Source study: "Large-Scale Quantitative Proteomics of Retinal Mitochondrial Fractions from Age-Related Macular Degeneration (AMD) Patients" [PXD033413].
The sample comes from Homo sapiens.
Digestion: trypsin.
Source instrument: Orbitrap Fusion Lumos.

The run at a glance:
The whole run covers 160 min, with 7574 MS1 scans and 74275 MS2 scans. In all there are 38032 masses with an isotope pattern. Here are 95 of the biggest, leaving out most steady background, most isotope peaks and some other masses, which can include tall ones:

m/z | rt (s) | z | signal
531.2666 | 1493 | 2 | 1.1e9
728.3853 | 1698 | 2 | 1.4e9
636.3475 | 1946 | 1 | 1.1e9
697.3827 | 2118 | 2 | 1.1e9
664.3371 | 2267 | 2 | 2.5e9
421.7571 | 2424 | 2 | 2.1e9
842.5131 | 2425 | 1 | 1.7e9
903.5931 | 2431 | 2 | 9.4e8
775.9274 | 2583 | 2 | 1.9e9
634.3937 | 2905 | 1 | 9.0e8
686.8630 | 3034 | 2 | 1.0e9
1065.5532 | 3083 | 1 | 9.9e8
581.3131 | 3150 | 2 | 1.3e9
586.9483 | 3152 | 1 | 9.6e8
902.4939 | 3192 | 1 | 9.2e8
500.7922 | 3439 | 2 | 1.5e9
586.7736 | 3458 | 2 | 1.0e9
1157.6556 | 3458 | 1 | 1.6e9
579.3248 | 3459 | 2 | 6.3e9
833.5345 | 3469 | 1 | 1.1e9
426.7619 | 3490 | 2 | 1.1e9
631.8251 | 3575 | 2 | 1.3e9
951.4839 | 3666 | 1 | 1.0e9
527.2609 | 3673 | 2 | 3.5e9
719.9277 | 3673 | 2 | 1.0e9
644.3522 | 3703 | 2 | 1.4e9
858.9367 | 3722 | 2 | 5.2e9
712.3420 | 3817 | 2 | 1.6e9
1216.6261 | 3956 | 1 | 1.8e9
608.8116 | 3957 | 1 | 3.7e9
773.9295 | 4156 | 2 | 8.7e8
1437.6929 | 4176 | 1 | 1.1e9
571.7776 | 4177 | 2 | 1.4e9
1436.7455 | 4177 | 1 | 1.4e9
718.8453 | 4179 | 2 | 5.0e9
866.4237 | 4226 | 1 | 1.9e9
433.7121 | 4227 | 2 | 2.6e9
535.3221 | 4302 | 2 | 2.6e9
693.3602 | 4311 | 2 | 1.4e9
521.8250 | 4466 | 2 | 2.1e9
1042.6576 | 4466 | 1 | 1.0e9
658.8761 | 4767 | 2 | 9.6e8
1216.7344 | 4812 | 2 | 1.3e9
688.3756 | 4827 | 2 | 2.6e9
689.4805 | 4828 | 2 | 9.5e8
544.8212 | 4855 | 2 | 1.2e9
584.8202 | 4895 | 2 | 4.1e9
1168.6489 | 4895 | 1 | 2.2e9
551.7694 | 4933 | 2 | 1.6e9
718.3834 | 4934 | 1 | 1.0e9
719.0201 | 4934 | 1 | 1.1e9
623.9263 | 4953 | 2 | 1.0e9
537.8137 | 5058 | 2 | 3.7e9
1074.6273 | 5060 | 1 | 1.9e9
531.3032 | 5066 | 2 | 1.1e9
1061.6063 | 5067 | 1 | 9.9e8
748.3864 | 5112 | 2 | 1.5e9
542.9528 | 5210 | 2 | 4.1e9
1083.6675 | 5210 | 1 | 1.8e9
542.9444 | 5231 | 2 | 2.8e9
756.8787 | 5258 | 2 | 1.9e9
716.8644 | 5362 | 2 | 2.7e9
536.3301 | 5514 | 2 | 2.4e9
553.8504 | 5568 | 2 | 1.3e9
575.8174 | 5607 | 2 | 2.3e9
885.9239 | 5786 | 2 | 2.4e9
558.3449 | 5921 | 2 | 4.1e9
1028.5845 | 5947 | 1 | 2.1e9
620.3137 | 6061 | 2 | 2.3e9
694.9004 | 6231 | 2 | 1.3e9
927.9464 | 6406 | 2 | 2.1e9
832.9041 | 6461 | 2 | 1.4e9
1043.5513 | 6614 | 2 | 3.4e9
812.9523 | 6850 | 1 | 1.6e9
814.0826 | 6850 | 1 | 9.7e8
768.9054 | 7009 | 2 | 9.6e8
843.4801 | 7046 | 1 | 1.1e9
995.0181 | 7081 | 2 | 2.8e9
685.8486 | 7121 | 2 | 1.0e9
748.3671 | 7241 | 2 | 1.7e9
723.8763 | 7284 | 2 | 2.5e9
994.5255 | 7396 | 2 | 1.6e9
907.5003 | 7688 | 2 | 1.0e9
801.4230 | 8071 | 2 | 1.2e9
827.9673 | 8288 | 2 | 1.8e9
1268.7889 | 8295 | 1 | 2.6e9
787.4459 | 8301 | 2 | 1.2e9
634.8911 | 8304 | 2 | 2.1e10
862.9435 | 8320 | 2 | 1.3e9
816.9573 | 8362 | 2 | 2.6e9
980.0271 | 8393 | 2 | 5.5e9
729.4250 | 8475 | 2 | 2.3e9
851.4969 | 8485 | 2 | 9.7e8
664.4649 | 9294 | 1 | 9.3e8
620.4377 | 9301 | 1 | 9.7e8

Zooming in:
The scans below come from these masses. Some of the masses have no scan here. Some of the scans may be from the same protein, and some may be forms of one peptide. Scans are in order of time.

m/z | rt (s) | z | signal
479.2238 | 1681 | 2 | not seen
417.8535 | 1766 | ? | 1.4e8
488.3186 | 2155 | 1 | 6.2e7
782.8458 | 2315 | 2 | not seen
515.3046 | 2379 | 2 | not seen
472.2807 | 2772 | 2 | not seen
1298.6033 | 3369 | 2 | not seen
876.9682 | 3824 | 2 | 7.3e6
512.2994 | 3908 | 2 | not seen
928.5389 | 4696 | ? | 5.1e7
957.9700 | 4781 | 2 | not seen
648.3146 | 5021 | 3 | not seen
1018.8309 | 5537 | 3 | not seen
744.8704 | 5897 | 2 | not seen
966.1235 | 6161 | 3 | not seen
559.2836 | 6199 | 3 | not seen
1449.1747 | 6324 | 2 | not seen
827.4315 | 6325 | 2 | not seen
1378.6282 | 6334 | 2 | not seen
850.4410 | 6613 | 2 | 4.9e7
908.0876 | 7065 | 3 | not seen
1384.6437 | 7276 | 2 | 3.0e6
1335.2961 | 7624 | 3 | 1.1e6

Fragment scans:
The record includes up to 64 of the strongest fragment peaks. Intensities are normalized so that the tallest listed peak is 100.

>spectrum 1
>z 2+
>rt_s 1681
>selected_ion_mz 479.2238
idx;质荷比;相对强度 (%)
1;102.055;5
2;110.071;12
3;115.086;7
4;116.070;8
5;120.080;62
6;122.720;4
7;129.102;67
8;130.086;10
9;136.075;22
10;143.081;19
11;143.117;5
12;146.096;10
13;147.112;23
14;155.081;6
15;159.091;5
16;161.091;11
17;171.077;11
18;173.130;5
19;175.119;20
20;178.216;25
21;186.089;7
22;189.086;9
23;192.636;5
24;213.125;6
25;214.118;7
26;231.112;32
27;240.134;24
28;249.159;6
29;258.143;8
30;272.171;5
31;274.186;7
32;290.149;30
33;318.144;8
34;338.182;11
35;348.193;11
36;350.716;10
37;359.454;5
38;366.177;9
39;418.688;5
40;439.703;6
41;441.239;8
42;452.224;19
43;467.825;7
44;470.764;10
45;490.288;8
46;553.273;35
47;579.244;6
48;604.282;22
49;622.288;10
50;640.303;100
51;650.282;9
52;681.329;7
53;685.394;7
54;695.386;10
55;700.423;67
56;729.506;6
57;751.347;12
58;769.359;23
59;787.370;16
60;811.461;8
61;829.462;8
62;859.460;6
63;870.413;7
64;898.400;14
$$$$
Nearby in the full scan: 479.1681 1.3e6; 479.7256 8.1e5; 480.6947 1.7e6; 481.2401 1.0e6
Annotation:
- immonium F, 120.080
- immonium Y, 136.075
- a2, 143.081
- ST-CO internal, 161.091
- b2, 171.077
- y1, 175.119
- ST internal, 189.086
- T(-h2o)F internal, 231.112
- a3, 290.149
- b3, 318.144
- y2, 338.182
- y3, 452.224
- y4, 553.273
- y5-H2O, 622.288
- y5, 640.303
- y6-H2O, 769.359
- y6, 787.370
- y7, 870.413
Peptide: ST(-h2o)FSTNYR (confidence 45%); alternatively STFS(-h2o)TNYR (confidence 30%); alternatively S(-h2o)TFSTNYR (confidence 10%)
The peaks do not settle the modification site.
Protein: Keratin, type I cytoskeletal 18 (KRT18, P05783) (or a close relative), if the peptide is right

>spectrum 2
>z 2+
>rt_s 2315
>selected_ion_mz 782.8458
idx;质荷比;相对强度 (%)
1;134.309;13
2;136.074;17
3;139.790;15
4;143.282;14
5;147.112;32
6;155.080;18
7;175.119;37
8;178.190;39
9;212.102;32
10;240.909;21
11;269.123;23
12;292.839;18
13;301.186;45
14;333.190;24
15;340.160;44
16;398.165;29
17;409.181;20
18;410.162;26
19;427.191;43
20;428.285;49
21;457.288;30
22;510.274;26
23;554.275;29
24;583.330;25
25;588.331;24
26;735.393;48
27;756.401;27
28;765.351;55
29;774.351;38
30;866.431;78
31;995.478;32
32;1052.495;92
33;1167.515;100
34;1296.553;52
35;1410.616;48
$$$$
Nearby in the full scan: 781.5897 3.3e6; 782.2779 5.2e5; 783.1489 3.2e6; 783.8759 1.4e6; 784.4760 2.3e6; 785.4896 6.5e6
Annotation:
- y1, 147.112
- b2, 155.080
- PN internal, 212.102
- b3, 269.123
- y3, 301.186
- b4, 398.165
- y4, 457.288
- y5, 588.331
- y6, 735.393
- y7, 866.431
- y8, 995.478
- y9, 1052.495
- y10, 1167.515
- y11, 1296.553
- y12, 1410.616
Peptide: GPNEDGEMFMRPGK (confidence 99%)
Protein: Cytochrome c1, heme protein, mitochondrial (CYC1, P08574)

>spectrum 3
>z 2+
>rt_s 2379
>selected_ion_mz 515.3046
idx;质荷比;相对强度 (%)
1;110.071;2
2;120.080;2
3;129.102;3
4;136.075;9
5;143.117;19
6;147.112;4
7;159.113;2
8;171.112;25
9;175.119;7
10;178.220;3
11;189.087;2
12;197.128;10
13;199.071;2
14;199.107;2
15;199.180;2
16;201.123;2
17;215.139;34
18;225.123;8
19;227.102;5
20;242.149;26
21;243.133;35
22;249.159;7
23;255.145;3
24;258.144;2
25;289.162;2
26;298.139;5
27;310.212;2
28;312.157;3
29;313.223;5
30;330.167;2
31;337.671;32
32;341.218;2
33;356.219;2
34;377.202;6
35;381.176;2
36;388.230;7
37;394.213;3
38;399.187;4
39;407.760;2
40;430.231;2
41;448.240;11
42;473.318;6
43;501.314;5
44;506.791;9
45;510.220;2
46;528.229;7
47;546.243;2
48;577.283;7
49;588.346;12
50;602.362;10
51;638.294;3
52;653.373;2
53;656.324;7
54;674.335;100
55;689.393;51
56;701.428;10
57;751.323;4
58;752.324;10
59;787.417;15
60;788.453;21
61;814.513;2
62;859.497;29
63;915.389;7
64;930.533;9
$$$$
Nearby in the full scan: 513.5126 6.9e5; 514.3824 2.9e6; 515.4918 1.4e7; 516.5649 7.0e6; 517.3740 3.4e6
Annotation:
- a2, 143.117
- b2, 171.112
- y1, 175.119
- b3, 242.149
- AVS internal, 258.144
- y2, 289.162
- a4, 313.223
- b4, 341.218
- y3, 388.230
- y4, 501.314
- p-NH3++, 506.791
- y5, 602.362
- y6, 689.393
- y8, 859.497
- y9, 930.533
Peptide: VAAVSTIVNR (confidence 99%)
Protein: Calcium-independent phospholipase A2-gamma (PNPLA8, Q9NP80)

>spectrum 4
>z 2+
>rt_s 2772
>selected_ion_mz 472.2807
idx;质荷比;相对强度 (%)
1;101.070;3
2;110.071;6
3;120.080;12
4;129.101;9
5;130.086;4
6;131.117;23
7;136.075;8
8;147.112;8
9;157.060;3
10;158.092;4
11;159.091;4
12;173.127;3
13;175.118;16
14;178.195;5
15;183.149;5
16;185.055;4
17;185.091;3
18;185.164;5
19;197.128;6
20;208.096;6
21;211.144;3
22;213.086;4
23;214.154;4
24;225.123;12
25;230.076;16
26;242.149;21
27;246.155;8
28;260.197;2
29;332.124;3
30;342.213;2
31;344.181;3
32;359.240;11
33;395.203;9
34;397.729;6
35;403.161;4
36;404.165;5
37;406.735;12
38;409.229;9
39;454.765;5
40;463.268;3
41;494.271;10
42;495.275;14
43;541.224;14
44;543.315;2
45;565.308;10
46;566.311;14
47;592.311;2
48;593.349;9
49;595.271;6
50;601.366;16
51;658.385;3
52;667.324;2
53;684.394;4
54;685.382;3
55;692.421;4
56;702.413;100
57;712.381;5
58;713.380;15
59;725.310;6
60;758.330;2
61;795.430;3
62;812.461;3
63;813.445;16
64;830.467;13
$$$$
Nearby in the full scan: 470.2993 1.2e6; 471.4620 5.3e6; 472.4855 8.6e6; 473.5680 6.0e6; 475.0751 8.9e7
Annotation:
- immonium Q, 101.070
- y1-NH3, 158.092
- y1, 175.118
- a2, 214.154
- b2-NH3, 225.123
- b2, 242.149
- y2, 246.155
- y3-NH3, 342.213
- TEL internal, 344.181
- y3, 359.240
- y7-H2O++, 406.735
- y5, 601.366
- y6-H2O, 684.394
- y6-NH3, 685.382
- y6, 702.413
- y7-H2O, 812.461
- y7-NH3, 813.445
- y7, 830.467
Peptide: LQTELLAR (confidence 99%)
Protein: D-aspartate oxidase (DDO, Q99489)

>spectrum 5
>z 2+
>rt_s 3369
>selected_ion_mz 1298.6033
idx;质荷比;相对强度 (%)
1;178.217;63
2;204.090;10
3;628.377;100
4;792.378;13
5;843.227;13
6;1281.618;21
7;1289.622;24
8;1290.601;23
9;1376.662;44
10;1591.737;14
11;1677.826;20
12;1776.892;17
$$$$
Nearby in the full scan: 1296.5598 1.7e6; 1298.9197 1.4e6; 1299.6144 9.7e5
Annotation:
- y6, 628.377
- y12, 1289.622
- y13, 1376.662
- b15-H2O, 1591.737
- y16, 1677.826
- y17, 1776.892
Peptide: SSVQEEC(cam)VSTISSSKDEDPLAATR (confidence 60%)
Protein: tRNA methyltransferase 10 homolog C (TRMT10C, Q7L0Y3), if the peptide is right

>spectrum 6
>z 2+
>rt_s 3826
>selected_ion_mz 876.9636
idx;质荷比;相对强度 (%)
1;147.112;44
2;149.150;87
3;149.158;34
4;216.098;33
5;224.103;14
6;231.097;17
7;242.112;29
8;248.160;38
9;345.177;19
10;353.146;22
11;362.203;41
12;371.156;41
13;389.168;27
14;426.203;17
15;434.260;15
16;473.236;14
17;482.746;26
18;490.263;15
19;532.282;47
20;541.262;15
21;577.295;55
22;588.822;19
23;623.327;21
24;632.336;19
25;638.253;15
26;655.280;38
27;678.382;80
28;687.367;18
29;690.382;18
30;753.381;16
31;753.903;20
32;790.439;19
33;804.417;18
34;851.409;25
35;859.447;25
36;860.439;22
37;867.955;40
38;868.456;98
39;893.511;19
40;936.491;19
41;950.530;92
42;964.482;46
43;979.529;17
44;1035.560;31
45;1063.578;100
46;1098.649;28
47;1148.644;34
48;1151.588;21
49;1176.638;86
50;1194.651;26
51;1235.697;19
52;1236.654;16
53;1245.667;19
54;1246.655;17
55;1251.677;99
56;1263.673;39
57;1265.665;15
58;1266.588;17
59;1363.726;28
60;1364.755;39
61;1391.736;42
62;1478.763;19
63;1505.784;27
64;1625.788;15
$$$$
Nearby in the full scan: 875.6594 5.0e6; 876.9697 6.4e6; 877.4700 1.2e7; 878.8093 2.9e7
Annotation:
- y1, 147.112
- SQ internal, 216.098
- y2, 248.160
- y3-NH3, 345.177
- y3, 362.203
- b7++, 426.203
- y4-NH3, 473.236
- b8++, 482.746
- y4, 490.263
- b9++, 532.282
- y5, 577.295
- b10++, 588.822
- b11-H2O++, 623.327
- b11++, 632.336
- b5-NH3, 638.253
- b5, 655.280
- b12-H2O++, 687.367
- y6, 690.382
- b13++, 753.381
- y14++, 790.439
- b7, 851.409
- p-H2O++, 867.955
- p-NH3++, 868.456
- a8, 936.491
- b8, 964.482
- y10, 1098.649
- a10, 1148.644
- b10, 1176.638
- b11-H2O, 1245.667
- b11-NH3, 1246.655
- b11, 1263.673
- a12, 1363.726
- b12, 1391.736
- b13, 1505.784
Peptide: (ac)-MMGHRPVLVLSQNTK (confidence 99%)
Protein: T-complex protein 1 subunit gamma (CCT3, P49368)

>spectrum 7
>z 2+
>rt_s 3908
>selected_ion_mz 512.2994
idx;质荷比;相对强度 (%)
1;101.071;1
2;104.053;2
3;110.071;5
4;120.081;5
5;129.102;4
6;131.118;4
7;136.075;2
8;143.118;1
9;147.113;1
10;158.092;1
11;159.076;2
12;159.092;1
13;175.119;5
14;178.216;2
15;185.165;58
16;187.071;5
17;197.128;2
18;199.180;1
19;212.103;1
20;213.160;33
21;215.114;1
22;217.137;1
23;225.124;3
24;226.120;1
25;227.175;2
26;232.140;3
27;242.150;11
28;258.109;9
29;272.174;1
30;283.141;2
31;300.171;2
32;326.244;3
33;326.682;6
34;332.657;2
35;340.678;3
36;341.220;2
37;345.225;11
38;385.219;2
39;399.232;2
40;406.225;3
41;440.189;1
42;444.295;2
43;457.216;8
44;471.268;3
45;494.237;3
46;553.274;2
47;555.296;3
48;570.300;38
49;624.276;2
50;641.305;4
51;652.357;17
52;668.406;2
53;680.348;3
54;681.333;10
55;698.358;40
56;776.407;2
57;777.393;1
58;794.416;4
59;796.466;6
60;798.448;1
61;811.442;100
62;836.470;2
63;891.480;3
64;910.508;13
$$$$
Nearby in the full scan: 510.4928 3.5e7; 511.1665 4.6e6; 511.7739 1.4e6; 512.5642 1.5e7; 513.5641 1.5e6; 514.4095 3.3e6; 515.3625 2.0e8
Annotation:
- immonium Q, 101.071
- y1-NH3, 158.092
- y1, 175.119
- a2, 185.165
- b2, 213.160
- LQ internal, 242.150
- b3, 326.244
- y6-H2O++, 340.678
- VLQ internal, 341.220
- y7++, 406.225
- y4-NH3, 440.189
- y4, 457.216
- y5-NH3, 553.274
- y5, 570.300
- y6-H2O, 680.348
- y6-NH3, 681.333
- y6, 698.358
- y7-NH3, 794.416
- y7, 811.442
- y8, 910.508
Peptide: IVLQID(-h2o)NAR (confidence 85%)
Protein: Keratin, type I cytoskeletal 18 (KRT18, P05783) (or a close relative)

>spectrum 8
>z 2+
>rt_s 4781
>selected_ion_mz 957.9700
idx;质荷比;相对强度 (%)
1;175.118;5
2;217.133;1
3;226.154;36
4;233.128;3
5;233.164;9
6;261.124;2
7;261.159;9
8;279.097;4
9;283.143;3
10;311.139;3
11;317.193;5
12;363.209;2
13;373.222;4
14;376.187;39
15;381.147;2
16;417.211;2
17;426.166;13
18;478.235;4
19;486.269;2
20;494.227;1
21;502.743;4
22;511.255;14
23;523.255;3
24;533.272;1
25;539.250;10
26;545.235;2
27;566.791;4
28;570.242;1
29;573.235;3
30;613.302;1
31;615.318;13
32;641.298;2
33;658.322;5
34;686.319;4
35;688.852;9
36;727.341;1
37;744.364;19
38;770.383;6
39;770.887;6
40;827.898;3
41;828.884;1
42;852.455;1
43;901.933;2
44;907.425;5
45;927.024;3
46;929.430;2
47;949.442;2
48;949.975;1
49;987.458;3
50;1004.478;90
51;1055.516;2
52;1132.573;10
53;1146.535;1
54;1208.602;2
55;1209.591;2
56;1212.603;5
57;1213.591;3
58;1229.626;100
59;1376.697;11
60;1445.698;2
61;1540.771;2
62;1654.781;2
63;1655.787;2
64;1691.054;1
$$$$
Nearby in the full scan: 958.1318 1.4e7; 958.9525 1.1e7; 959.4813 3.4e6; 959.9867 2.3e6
Annotation:
- y1, 175.118
- PK internal, 226.154
- PY-CO internal, 233.128
- a2, 233.164
- PY internal, 261.124
- b2, 261.159
- DY internal, 279.097
- YF-CO internal, 283.143
- YF internal, 311.139
- y3, 317.193
- FPK internal, 373.222
- b3, 376.187
- FDY internal, 426.166
- PKPY internal, 486.269
- y9-NH3++, 494.227
- y9++, 502.743
- a4, 511.255
- y5, 533.272
- b4, 539.250
- y10++, 566.791
- FDYF internal, 573.235
- y11++, 615.318
- a5, 658.322
- b5, 686.319
- y12++, 688.852
- y7-NH3, 727.341
- y7, 744.364
- y13++, 770.383
- y13++ iso1, 770.887
- y14++, 827.898
- y8, 907.425
- y9-NH3, 987.458
- y9, 1004.478
- y10, 1132.573
- y11-NH3, 1212.603
- y11, 1229.626
- y12, 1376.697
- y14, 1654.781
- y14 iso1, 1655.787
Peptide: LFDYFPKPYPNSEAAR (confidence 99%)
Protein: Cytochrome c1, heme protein, mitochondrial (CYC1, P08574)

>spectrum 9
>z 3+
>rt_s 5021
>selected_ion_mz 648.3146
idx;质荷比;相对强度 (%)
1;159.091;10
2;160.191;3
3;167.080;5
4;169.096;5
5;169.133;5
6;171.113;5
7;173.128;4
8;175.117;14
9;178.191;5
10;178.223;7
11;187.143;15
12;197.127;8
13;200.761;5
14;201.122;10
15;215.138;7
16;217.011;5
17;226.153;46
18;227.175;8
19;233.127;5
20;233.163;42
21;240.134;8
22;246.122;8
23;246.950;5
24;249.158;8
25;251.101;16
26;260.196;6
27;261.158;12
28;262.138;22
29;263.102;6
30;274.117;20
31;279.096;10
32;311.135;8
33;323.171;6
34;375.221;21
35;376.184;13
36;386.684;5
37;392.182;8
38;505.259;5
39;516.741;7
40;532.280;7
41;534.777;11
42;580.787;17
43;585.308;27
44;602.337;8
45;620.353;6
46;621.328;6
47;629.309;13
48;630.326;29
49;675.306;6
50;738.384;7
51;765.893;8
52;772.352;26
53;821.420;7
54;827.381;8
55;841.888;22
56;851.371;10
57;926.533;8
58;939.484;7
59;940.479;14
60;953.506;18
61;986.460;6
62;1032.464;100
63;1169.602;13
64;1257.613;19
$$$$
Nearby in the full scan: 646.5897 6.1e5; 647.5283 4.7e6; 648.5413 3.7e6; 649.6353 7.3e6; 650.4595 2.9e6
Against scan 8, the neutral mass is about 28.00 Da heavier. Shared peaks include scan 8's b2, b3 and y1. Shifted by that mass, divided by the ion's charge: scan 8's y7 to 772.352, y9 to 1032.464, y9++ to 516.741, y10++ to 580.787, y11 to 1257.613.
Annotation:
- y1, 175.117
- a2, 233.163
- b2, 261.158
- b3, 376.184
- y7++, 386.684
- y9++, 516.741
- y10++, 580.787
- y11++, 629.309
- y6, 675.306
- y7, 772.352
- y14++, 841.888
- y9, 1032.464
- y11, 1257.613
Peptide: LFDYFPKPYPNS(fo)EAAR (confidence 85%)
Protein: Cytochrome c1, heme protein, mitochondrial (CYC1, P08574)

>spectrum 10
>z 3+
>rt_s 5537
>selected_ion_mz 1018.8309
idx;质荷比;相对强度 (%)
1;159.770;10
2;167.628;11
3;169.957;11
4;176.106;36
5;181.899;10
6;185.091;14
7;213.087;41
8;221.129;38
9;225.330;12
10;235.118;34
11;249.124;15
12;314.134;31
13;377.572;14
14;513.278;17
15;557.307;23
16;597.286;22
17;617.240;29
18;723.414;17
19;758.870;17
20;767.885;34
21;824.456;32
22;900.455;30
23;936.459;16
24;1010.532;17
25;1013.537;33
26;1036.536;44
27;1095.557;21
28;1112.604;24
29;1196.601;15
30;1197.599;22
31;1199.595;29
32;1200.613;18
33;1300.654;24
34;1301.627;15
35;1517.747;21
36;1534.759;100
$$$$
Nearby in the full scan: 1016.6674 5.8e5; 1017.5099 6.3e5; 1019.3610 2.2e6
Annotation:
- PD-CO internal, 185.091
- PD internal, 213.087
- a2, 221.129
- PH internal, 235.118
- b2, 249.124
- TPD internal, 314.134
- y4, 513.278
- PDTTSD internal, 617.240
- y6, 723.414
- y13-H2O++, 758.870
- y13++, 767.885
- y7, 824.456
- y18++, 1010.532
- y9, 1036.536
- y20++, 1095.557
- y22++, 1196.601
- y10, 1199.595
- y11, 1300.654
- y13-NH3, 1517.747
- y13, 1534.759
Peptide: FTPDTTSDVAAGMLIPHTYPDTPIHTQK (confidence 90%)
Protein: D-aspartate oxidase (DDO, Q99489)
Likely also present: VVIEDEQLVLGASQEPVGR [z=2] - y5 557.307, y9 900.455, y10 1013.537, y11 1112.604

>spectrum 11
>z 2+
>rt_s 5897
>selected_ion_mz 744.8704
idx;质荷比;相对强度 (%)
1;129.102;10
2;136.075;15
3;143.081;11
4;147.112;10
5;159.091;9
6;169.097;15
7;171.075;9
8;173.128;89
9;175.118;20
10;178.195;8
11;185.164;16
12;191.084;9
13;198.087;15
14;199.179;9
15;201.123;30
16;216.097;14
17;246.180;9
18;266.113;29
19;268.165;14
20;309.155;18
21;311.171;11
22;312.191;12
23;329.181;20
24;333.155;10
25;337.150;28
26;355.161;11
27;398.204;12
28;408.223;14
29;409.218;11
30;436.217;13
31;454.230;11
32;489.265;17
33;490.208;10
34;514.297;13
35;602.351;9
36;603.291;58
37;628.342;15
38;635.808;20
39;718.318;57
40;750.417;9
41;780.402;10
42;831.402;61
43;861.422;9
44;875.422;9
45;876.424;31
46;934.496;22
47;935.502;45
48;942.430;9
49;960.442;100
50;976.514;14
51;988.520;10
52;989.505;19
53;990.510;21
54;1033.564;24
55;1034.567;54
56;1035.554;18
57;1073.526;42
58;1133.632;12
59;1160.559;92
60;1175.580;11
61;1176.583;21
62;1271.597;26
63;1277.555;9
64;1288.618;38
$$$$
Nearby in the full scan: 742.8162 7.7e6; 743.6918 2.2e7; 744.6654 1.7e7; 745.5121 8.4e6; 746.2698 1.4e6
Annotation:
- a2, 173.128
- y1, 175.118
- QS-H2O internal, 198.087
- b2, 201.123
- QS internal, 216.097
- b3-H2O, 311.171
- b3, 329.181
- b4-H2O, 398.204
- y4, 490.208
- y5, 603.291
- y11-H2O++, 635.808
- y6, 718.318
- y7, 831.402
- y8-H2O, 942.430
- y8, 960.442
- y9, 1073.526
- y10, 1160.559
- y11-NH3, 1271.597
- y11, 1288.618
Peptide: TVQSLEIDLD(-h2o)SMR (confidence 70%); alternatively TVQSLEIDLDS(-h2o)MR (confidence 20%)
The peaks do not settle the modification site.
Protein: Keratin, type I cytoskeletal 18 (KRT18, P05783) (or a close relative)

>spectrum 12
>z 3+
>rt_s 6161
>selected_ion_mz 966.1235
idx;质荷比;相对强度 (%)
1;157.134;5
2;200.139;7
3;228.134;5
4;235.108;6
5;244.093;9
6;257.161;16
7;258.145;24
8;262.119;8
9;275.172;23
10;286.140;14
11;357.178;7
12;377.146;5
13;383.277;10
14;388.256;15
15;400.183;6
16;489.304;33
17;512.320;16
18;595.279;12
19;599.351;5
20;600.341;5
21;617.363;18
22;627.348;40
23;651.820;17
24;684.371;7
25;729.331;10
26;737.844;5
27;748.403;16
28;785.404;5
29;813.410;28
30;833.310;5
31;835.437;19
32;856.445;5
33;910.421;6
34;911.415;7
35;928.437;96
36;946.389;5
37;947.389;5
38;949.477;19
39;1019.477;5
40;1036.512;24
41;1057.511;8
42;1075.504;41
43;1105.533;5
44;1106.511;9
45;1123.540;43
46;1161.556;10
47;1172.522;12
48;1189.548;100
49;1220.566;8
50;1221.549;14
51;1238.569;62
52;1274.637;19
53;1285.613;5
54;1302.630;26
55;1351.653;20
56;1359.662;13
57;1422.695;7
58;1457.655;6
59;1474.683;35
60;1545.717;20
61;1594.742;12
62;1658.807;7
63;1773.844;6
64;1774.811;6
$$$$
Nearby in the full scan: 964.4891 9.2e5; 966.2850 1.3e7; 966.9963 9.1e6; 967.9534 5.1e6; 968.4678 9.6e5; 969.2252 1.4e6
Annotation:
- NL-CO internal, 200.139
- NL internal, 228.134
- GDA internal, 244.093
- y2-H2O, 257.161
- y2-NH3, 258.145
- FN internal, 262.119
- y2, 275.172
- LGD internal, 286.140
- LGDA internal, 357.178
- DFN internal, 377.146
- b3, 383.277
- y3, 388.256
- NLGD internal, 400.183
- y4, 489.304
- b4, 512.320
- b10++, 595.279
- y5-H2O, 599.351
- y5-NH3, 600.341
- y5, 617.363
- b5, 627.348
- b11++, 651.820
- b6, 684.371
- b13-NH3++, 729.331
- b13++, 737.844
- y6, 748.403
- b7, 813.410
- y7, 835.437
- b8-H2O, 910.421
- b8-NH3, 911.415
- b8, 928.437
- y8, 949.477
- y9-NH3, 1019.477
- y9, 1036.512
- b9, 1075.504
- y10-H2O, 1105.533
- y10-NH3, 1106.511
- y10, 1123.540
- a10, 1161.556
- b10-NH3, 1172.522
- b10, 1189.548
- y11-H2O, 1220.566
- y11-NH3, 1221.549
- y11, 1238.569
- a11, 1274.637
- b11-NH3, 1285.613
- b11, 1302.630
- y12, 1351.653
- b12, 1359.662
- y13, 1422.695
- b13-NH3, 1457.655
- b13, 1474.683
- b14, 1545.717
- y15, 1594.742
- b15, 1658.807
- b16, 1773.844
Peptide: RLLEDGEDFNLGDALDSSNSMQTIQK (confidence 99%)
Protein: Keratin, type I cytoskeletal 18 (KRT18, P05783) (or a close relative)

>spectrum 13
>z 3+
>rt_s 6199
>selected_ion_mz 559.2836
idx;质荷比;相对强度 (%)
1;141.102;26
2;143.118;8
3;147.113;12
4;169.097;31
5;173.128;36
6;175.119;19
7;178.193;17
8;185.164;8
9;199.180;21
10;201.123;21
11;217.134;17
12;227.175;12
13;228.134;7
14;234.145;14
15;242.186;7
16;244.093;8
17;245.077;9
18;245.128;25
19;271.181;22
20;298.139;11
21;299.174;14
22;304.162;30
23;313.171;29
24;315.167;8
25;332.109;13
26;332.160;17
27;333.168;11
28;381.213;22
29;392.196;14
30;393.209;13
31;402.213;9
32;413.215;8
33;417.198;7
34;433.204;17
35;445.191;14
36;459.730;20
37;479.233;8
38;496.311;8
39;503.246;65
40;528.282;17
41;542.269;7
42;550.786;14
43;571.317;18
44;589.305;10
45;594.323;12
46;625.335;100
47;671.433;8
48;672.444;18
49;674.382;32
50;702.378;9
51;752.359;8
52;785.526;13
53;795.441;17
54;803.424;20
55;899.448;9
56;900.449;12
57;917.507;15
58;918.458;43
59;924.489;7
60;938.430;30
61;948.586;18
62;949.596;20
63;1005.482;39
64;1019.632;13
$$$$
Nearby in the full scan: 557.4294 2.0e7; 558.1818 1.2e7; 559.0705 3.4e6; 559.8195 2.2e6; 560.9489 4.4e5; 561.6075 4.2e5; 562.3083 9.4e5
Annotation:
- y1, 147.113
- y2, 234.145
- b2, 242.186
- y5-H2O++, 304.162
- y5++, 313.171
- y3, 381.213
- PFF internal, 392.196
- PFFS internal, 479.233
- y4, 528.282
- b5, 589.305
- y5, 625.335
- b6, 752.359
- y7, 795.441
- y8, 924.489
- b8, 938.430
Peptide: LKTDMYEGLPFFSK (confidence 99%)
Protein: Calcium-independent phospholipase A2-gamma (PNPLA8, Q9NP80)

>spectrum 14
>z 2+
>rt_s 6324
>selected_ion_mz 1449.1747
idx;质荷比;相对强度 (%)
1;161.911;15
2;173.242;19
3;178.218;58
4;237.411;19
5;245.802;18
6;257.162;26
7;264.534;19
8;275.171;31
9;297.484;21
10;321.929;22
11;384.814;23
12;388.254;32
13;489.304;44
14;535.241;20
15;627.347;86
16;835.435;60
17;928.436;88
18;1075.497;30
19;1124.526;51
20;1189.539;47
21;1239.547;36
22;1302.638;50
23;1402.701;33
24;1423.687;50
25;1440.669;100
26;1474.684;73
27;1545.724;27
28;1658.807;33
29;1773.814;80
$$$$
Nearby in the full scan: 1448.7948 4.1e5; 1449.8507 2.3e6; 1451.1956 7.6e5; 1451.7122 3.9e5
Relative to scan 12, the neutral mass is about 0.99 Da heavier. Recurring here: scan 12's b13, b14, b15, b16, y2, y3, y4 and y7. Moved by the same mass: that scan's y10 to 1124.526, y11 to 1239.547, y13 to 1423.687.
Annotation:
- y2-H2O, 257.162
- y2, 275.171
- y3, 388.254
- y4, 489.304
- b5, 627.347
- y7, 835.435
- b8, 928.436
- b9, 1075.497
- y10, 1124.526
- b10, 1189.539
- y11, 1239.547
- b11, 1302.638
- y13, 1423.687
- p-NH3++, 1440.669
- b13, 1474.684
- b14, 1545.724
- b15, 1658.807
- b16, 1773.814
Peptide: RLLEDGEDFNLGDALDSSN(deam)SMQTIQK (confidence 98%)
Protein: Keratin, type I cytoskeletal 18 (KRT18, P05783) (or a close relative)

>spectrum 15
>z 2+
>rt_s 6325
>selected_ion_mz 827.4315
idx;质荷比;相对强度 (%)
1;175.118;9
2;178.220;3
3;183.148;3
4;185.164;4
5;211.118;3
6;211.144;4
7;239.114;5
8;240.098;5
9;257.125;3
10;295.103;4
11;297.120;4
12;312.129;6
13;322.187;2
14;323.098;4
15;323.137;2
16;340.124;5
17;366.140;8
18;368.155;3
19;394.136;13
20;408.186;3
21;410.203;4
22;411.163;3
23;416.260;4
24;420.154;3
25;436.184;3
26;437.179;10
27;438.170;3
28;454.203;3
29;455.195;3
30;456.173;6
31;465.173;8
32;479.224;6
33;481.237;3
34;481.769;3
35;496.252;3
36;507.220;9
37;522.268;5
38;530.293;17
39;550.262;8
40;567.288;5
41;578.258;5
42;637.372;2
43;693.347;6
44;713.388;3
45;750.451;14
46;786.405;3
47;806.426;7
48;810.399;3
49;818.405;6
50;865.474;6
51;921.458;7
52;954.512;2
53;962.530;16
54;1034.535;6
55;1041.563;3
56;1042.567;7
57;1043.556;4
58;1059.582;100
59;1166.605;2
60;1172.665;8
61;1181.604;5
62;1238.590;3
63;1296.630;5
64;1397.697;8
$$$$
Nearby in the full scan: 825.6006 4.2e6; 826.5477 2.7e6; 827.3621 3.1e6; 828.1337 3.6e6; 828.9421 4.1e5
Annotation:
- y1, 175.118
- LP-CO internal, 183.148
- LP internal, 211.144
- b3-H2O, 239.114
- b3-NH3, 240.098
- b3, 257.125
- ANN(-nh3)G internal, 340.124
- b5-NH3, 394.136
- b5, 411.163
- b6-NH3, 465.173
- y8++, 481.769
- y9++, 530.293
- b7-NH3, 578.258
- y5, 637.372
- y6, 750.451
- y7, 865.474
- y8, 962.530
- y9-H2O, 1041.563
- y9-NH3, 1042.567
- y9, 1059.582
- y10, 1172.665
Peptide: AANN(-nh3)GALPPDLSYIVR (confidence 65%); alternatively AAN(-nh3)NGALPPDLSYIVR (confidence 10%)
The peaks do not settle the modification site.
Protein: Cytochrome c1, heme protein, mitochondrial (CYC1, P08574), if the peptide is right

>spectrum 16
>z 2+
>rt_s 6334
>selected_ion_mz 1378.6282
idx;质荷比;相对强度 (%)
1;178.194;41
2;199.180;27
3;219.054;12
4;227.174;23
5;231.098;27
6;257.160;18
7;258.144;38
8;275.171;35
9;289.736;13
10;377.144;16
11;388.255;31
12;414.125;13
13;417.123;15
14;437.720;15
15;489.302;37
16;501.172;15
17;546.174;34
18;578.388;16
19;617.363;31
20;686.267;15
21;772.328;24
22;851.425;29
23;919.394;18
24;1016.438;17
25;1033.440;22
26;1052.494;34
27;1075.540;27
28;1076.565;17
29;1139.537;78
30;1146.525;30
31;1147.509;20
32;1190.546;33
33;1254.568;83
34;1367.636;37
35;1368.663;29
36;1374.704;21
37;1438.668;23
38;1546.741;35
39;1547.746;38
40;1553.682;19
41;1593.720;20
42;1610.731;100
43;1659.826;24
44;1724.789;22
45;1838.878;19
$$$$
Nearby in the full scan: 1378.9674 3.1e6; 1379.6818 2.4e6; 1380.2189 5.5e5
Relative to scan 12, this peptide measures about 140.11 Da lighter. Shared peaks include scan 12's y2, y3, y4 and y5.
Annotation:
- a2, 199.180
- b2, 227.174
- y2-H2O, 257.160
- y2-NH3, 258.144
- y2, 275.171
- DFN internal, 377.144
- y3, 388.255
- DGED internal, 417.123
- y4, 489.302
- y5, 617.363
- b7, 772.328
- y7, 851.425
- b8, 919.394
- b9-NH3, 1016.438
- b9, 1033.440
- y9, 1052.494
- y10, 1139.537
- b10, 1146.525
- y11, 1254.568
- y12, 1367.636
- y13, 1438.668
- y14, 1553.682
- y15-NH3, 1593.720
- y15, 1610.731
Peptide: LLEDGEDFNLGDALDSSNSM(ox)QTIQK (confidence 99%)
Protein: Keratin, type I cytoskeletal 18 (KRT18, P05783) (or a close relative)

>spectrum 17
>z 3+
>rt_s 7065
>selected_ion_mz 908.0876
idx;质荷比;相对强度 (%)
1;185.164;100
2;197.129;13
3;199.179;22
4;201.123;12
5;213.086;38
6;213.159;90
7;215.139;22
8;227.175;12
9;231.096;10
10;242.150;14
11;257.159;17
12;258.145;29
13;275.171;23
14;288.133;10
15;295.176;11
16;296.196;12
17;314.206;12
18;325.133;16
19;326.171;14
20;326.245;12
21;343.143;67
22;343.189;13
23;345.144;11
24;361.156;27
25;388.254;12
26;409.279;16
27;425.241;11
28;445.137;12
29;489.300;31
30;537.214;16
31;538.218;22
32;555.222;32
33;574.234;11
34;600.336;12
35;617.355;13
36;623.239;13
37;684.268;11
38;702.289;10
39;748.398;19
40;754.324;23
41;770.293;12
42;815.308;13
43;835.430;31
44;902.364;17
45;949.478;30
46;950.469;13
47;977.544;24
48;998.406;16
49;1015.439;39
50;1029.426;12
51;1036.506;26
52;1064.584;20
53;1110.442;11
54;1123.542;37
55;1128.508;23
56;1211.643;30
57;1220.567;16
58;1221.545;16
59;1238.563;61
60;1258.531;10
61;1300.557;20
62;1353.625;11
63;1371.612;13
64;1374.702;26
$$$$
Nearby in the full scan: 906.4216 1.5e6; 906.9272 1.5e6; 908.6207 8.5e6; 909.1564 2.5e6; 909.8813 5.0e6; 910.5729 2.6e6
Annotation:
- a2, 199.179
- b2, 227.175
- y2-H2O, 257.159
- y2-NH3, 258.145
- y2, 275.171
- y3, 388.254
- y4, 489.300
- y5-NH3, 600.336
- y5, 617.355
- y6, 748.398
- b7, 754.324
- y7, 835.430
- y8, 949.478
- b9-NH3, 998.406
- b9, 1015.439
- y9, 1036.506
- y10, 1123.542
- b10, 1128.508
- y11-H2O, 1220.567
- y11-NH3, 1221.545
- y11, 1238.563
- b12, 1300.557
- b13, 1371.612
Peptide: LLED(-h2o)GEDFNLGDALDSSNSMQTIQK (confidence 40%); alternatively LLEDGED(-h2o)FNLGDALDSSNSMQTIQK (confidence 40%); alternatively LLE(-h2o)DGEDFNLGDALDSSNSMQTIQK (confidence 5%); alternatively LLEDGE(-h2o)DFNLGDALDSSNSMQTIQK (confidence 5%)
The peaks do not settle the modification site.
Protein: Keratin, type I cytoskeletal 18 (KRT18, P05783) (or a close relative)

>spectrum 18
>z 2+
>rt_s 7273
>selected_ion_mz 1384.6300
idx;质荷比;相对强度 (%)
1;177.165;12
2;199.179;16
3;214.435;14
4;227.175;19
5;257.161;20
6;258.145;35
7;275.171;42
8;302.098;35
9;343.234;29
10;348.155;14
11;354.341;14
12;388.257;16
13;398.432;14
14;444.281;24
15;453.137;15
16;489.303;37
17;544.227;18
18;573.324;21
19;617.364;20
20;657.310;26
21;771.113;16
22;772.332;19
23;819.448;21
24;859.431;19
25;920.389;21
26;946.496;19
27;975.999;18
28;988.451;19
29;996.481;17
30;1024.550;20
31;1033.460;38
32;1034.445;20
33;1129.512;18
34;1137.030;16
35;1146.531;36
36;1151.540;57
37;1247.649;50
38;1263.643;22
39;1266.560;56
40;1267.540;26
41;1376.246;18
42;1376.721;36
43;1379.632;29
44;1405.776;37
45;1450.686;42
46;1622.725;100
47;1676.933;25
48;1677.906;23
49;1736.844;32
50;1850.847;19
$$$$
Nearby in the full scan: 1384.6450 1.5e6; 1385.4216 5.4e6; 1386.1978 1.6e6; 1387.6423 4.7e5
Annotation:
- a2, 199.179
- b2, 227.175
- y2-H2O, 257.161
- y2-NH3, 258.145
- y2, 275.171
- EDG internal, 302.098
- y3, 388.257
- y4, 489.303
- y5, 617.364
- b6, 657.310
- b7, 772.332
- b9, 1033.460
- b10-NH3, 1129.512
- b10, 1146.531
- y10, 1151.540
- y11, 1266.560
- y12, 1379.632
- y13, 1450.686
- y15, 1622.725
Peptide: LLEDGEDFNLGDALDSSNS(fo)MQTIQK (confidence 30%); alternatively LLEDGEDFNLGDALDS(fo)SNSMQTIQK (confidence 30%); alternatively LLEDGEDFNLGDALDSS(fo)NSMQTIQK (confidence 30%)
The peaks do not settle the modification site.
Protein: Keratin, type I cytoskeletal 18 (KRT18, P05783) (or a close relative)

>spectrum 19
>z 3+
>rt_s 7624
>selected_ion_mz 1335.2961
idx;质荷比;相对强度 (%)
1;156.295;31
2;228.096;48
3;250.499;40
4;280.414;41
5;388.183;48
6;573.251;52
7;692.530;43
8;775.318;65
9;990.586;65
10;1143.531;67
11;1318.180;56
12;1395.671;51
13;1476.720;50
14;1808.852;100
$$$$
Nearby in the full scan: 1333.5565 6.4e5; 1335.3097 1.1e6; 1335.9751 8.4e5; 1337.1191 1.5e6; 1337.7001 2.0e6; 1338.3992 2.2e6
Annotation:
- b3-H2O, 228.096
- b5, 388.183
- y4, 573.251
- y6, 775.318
- y10, 1143.531
Peptide: ASSAAPGYFAEYALGNDLHQDGGLLLNNPSALAMHEC(cam)K at M+1 (confidence 40%); alternatively ASSAAPGYFAEYALGNDLHQDGGLLLNN(deam)PSALAMHEC(cam)K (confidence 5%); alternatively ASSAAPGYFAEYALGN(deam)DLHQDGGLLLNNPSALAMHEC(cam)K (confidence 5%)
A deamidated peptide is hard to tell from a heavier isotope of the unmodified one.
Protein: Calcium-independent phospholipase A2-gamma (PNPLA8, Q9NP80), if the peptide is right

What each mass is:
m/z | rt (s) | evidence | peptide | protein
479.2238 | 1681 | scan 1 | ST(-h2o)FSTNYR (only a guess) | KRT18 (or a close relative), if the peptide is right
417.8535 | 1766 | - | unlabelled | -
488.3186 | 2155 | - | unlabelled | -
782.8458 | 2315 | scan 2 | GPNEDGEMFMRPGK | CYC1
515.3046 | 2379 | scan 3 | VAAVSTIVNR | PNPLA8
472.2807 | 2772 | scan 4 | LQTELLAR | DDO
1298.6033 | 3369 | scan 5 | SSVQEEC(cam)VSTISSSKDEDPLAATR (uncertain) | TRMT10C, if the peptide is right
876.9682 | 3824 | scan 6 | (ac)-MMGHRPVLVLSQNTK | CCT3
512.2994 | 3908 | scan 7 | IVLQID(-h2o)NAR | KRT18 (or a close relative)
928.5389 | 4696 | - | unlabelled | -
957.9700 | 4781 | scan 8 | LFDYFPKPYPNSEAAR | CYC1
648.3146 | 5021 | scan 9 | LFDYFPKPYPNS(fo)EAAR | CYC1
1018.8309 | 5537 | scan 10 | FTPDTTSDVAAGMLIPHTYPDTPIHTQK | DDO
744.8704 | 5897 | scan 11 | TVQSLEIDLD(-h2o)SMR (site uncertain) | KRT18 (or a close relative)
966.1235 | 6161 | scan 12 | RLLEDGEDFNLGDALDSSNSMQTIQK | KRT18 (or a close relative)
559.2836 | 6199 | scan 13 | LKTDMYEGLPFFSK | PNPLA8
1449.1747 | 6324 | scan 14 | RLLEDGEDFNLGDALDSSN(deam)SMQTIQK | KRT18 (or a close relative)
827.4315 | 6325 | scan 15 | AANN(-nh3)GALPPDLSYIVR (uncertain) | CYC1, if the peptide is right
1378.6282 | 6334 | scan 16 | LLEDGEDFNLGDALDSSNSM(ox)QTIQK | KRT18 (or a close relative)
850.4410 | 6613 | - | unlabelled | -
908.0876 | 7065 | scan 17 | LLED(-h2o)GEDFNLGDALDSSNSMQTIQK (site uncertain) | KRT18 (or a close relative)
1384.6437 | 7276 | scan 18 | LLEDGEDFNLGDALDSSNS(fo)MQTIQK (site uncertain) | KRT18 (or a close relative)
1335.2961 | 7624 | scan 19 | ASSAAPGYFAEYALGNDLHQDGGLLLNNPSALAMHEC(cam)K at M+1 (only a guess) | PNPLA8, if the peptide is right

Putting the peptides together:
- Scans 2, 8 and 9: 2 peptides of Cytochrome c1, heme protein, mitochondrial (CYC1, P08574). These scans cover residues 157-186 of its 325 residues. Scan 15 may belong here too.
- Scans 3 and 13: 2 peptides of Calcium-independent phospholipase A2-gamma (PNPLA8, Q9NP80). These scans cover residues 562-571 and 768-781 of its 782 residues. Scan 19 may belong here too.
- Scans 4 and 10: 2 peptides of D-aspartate oxidase (DDO, Q99489). These scans cover residues 38-65 and 286-293 of its 341 residues.
- Scans 7, 11, 12, 14, 16, 17 and 18: 4 peptides of Keratin, type I cytoskeletal 18 (KRT18, P05783). These scans cover residues 150-158, 302-314 and 382-407 of its 430 residues. 1 of the peptides could also come from a close relative. Scan 1 may belong here too.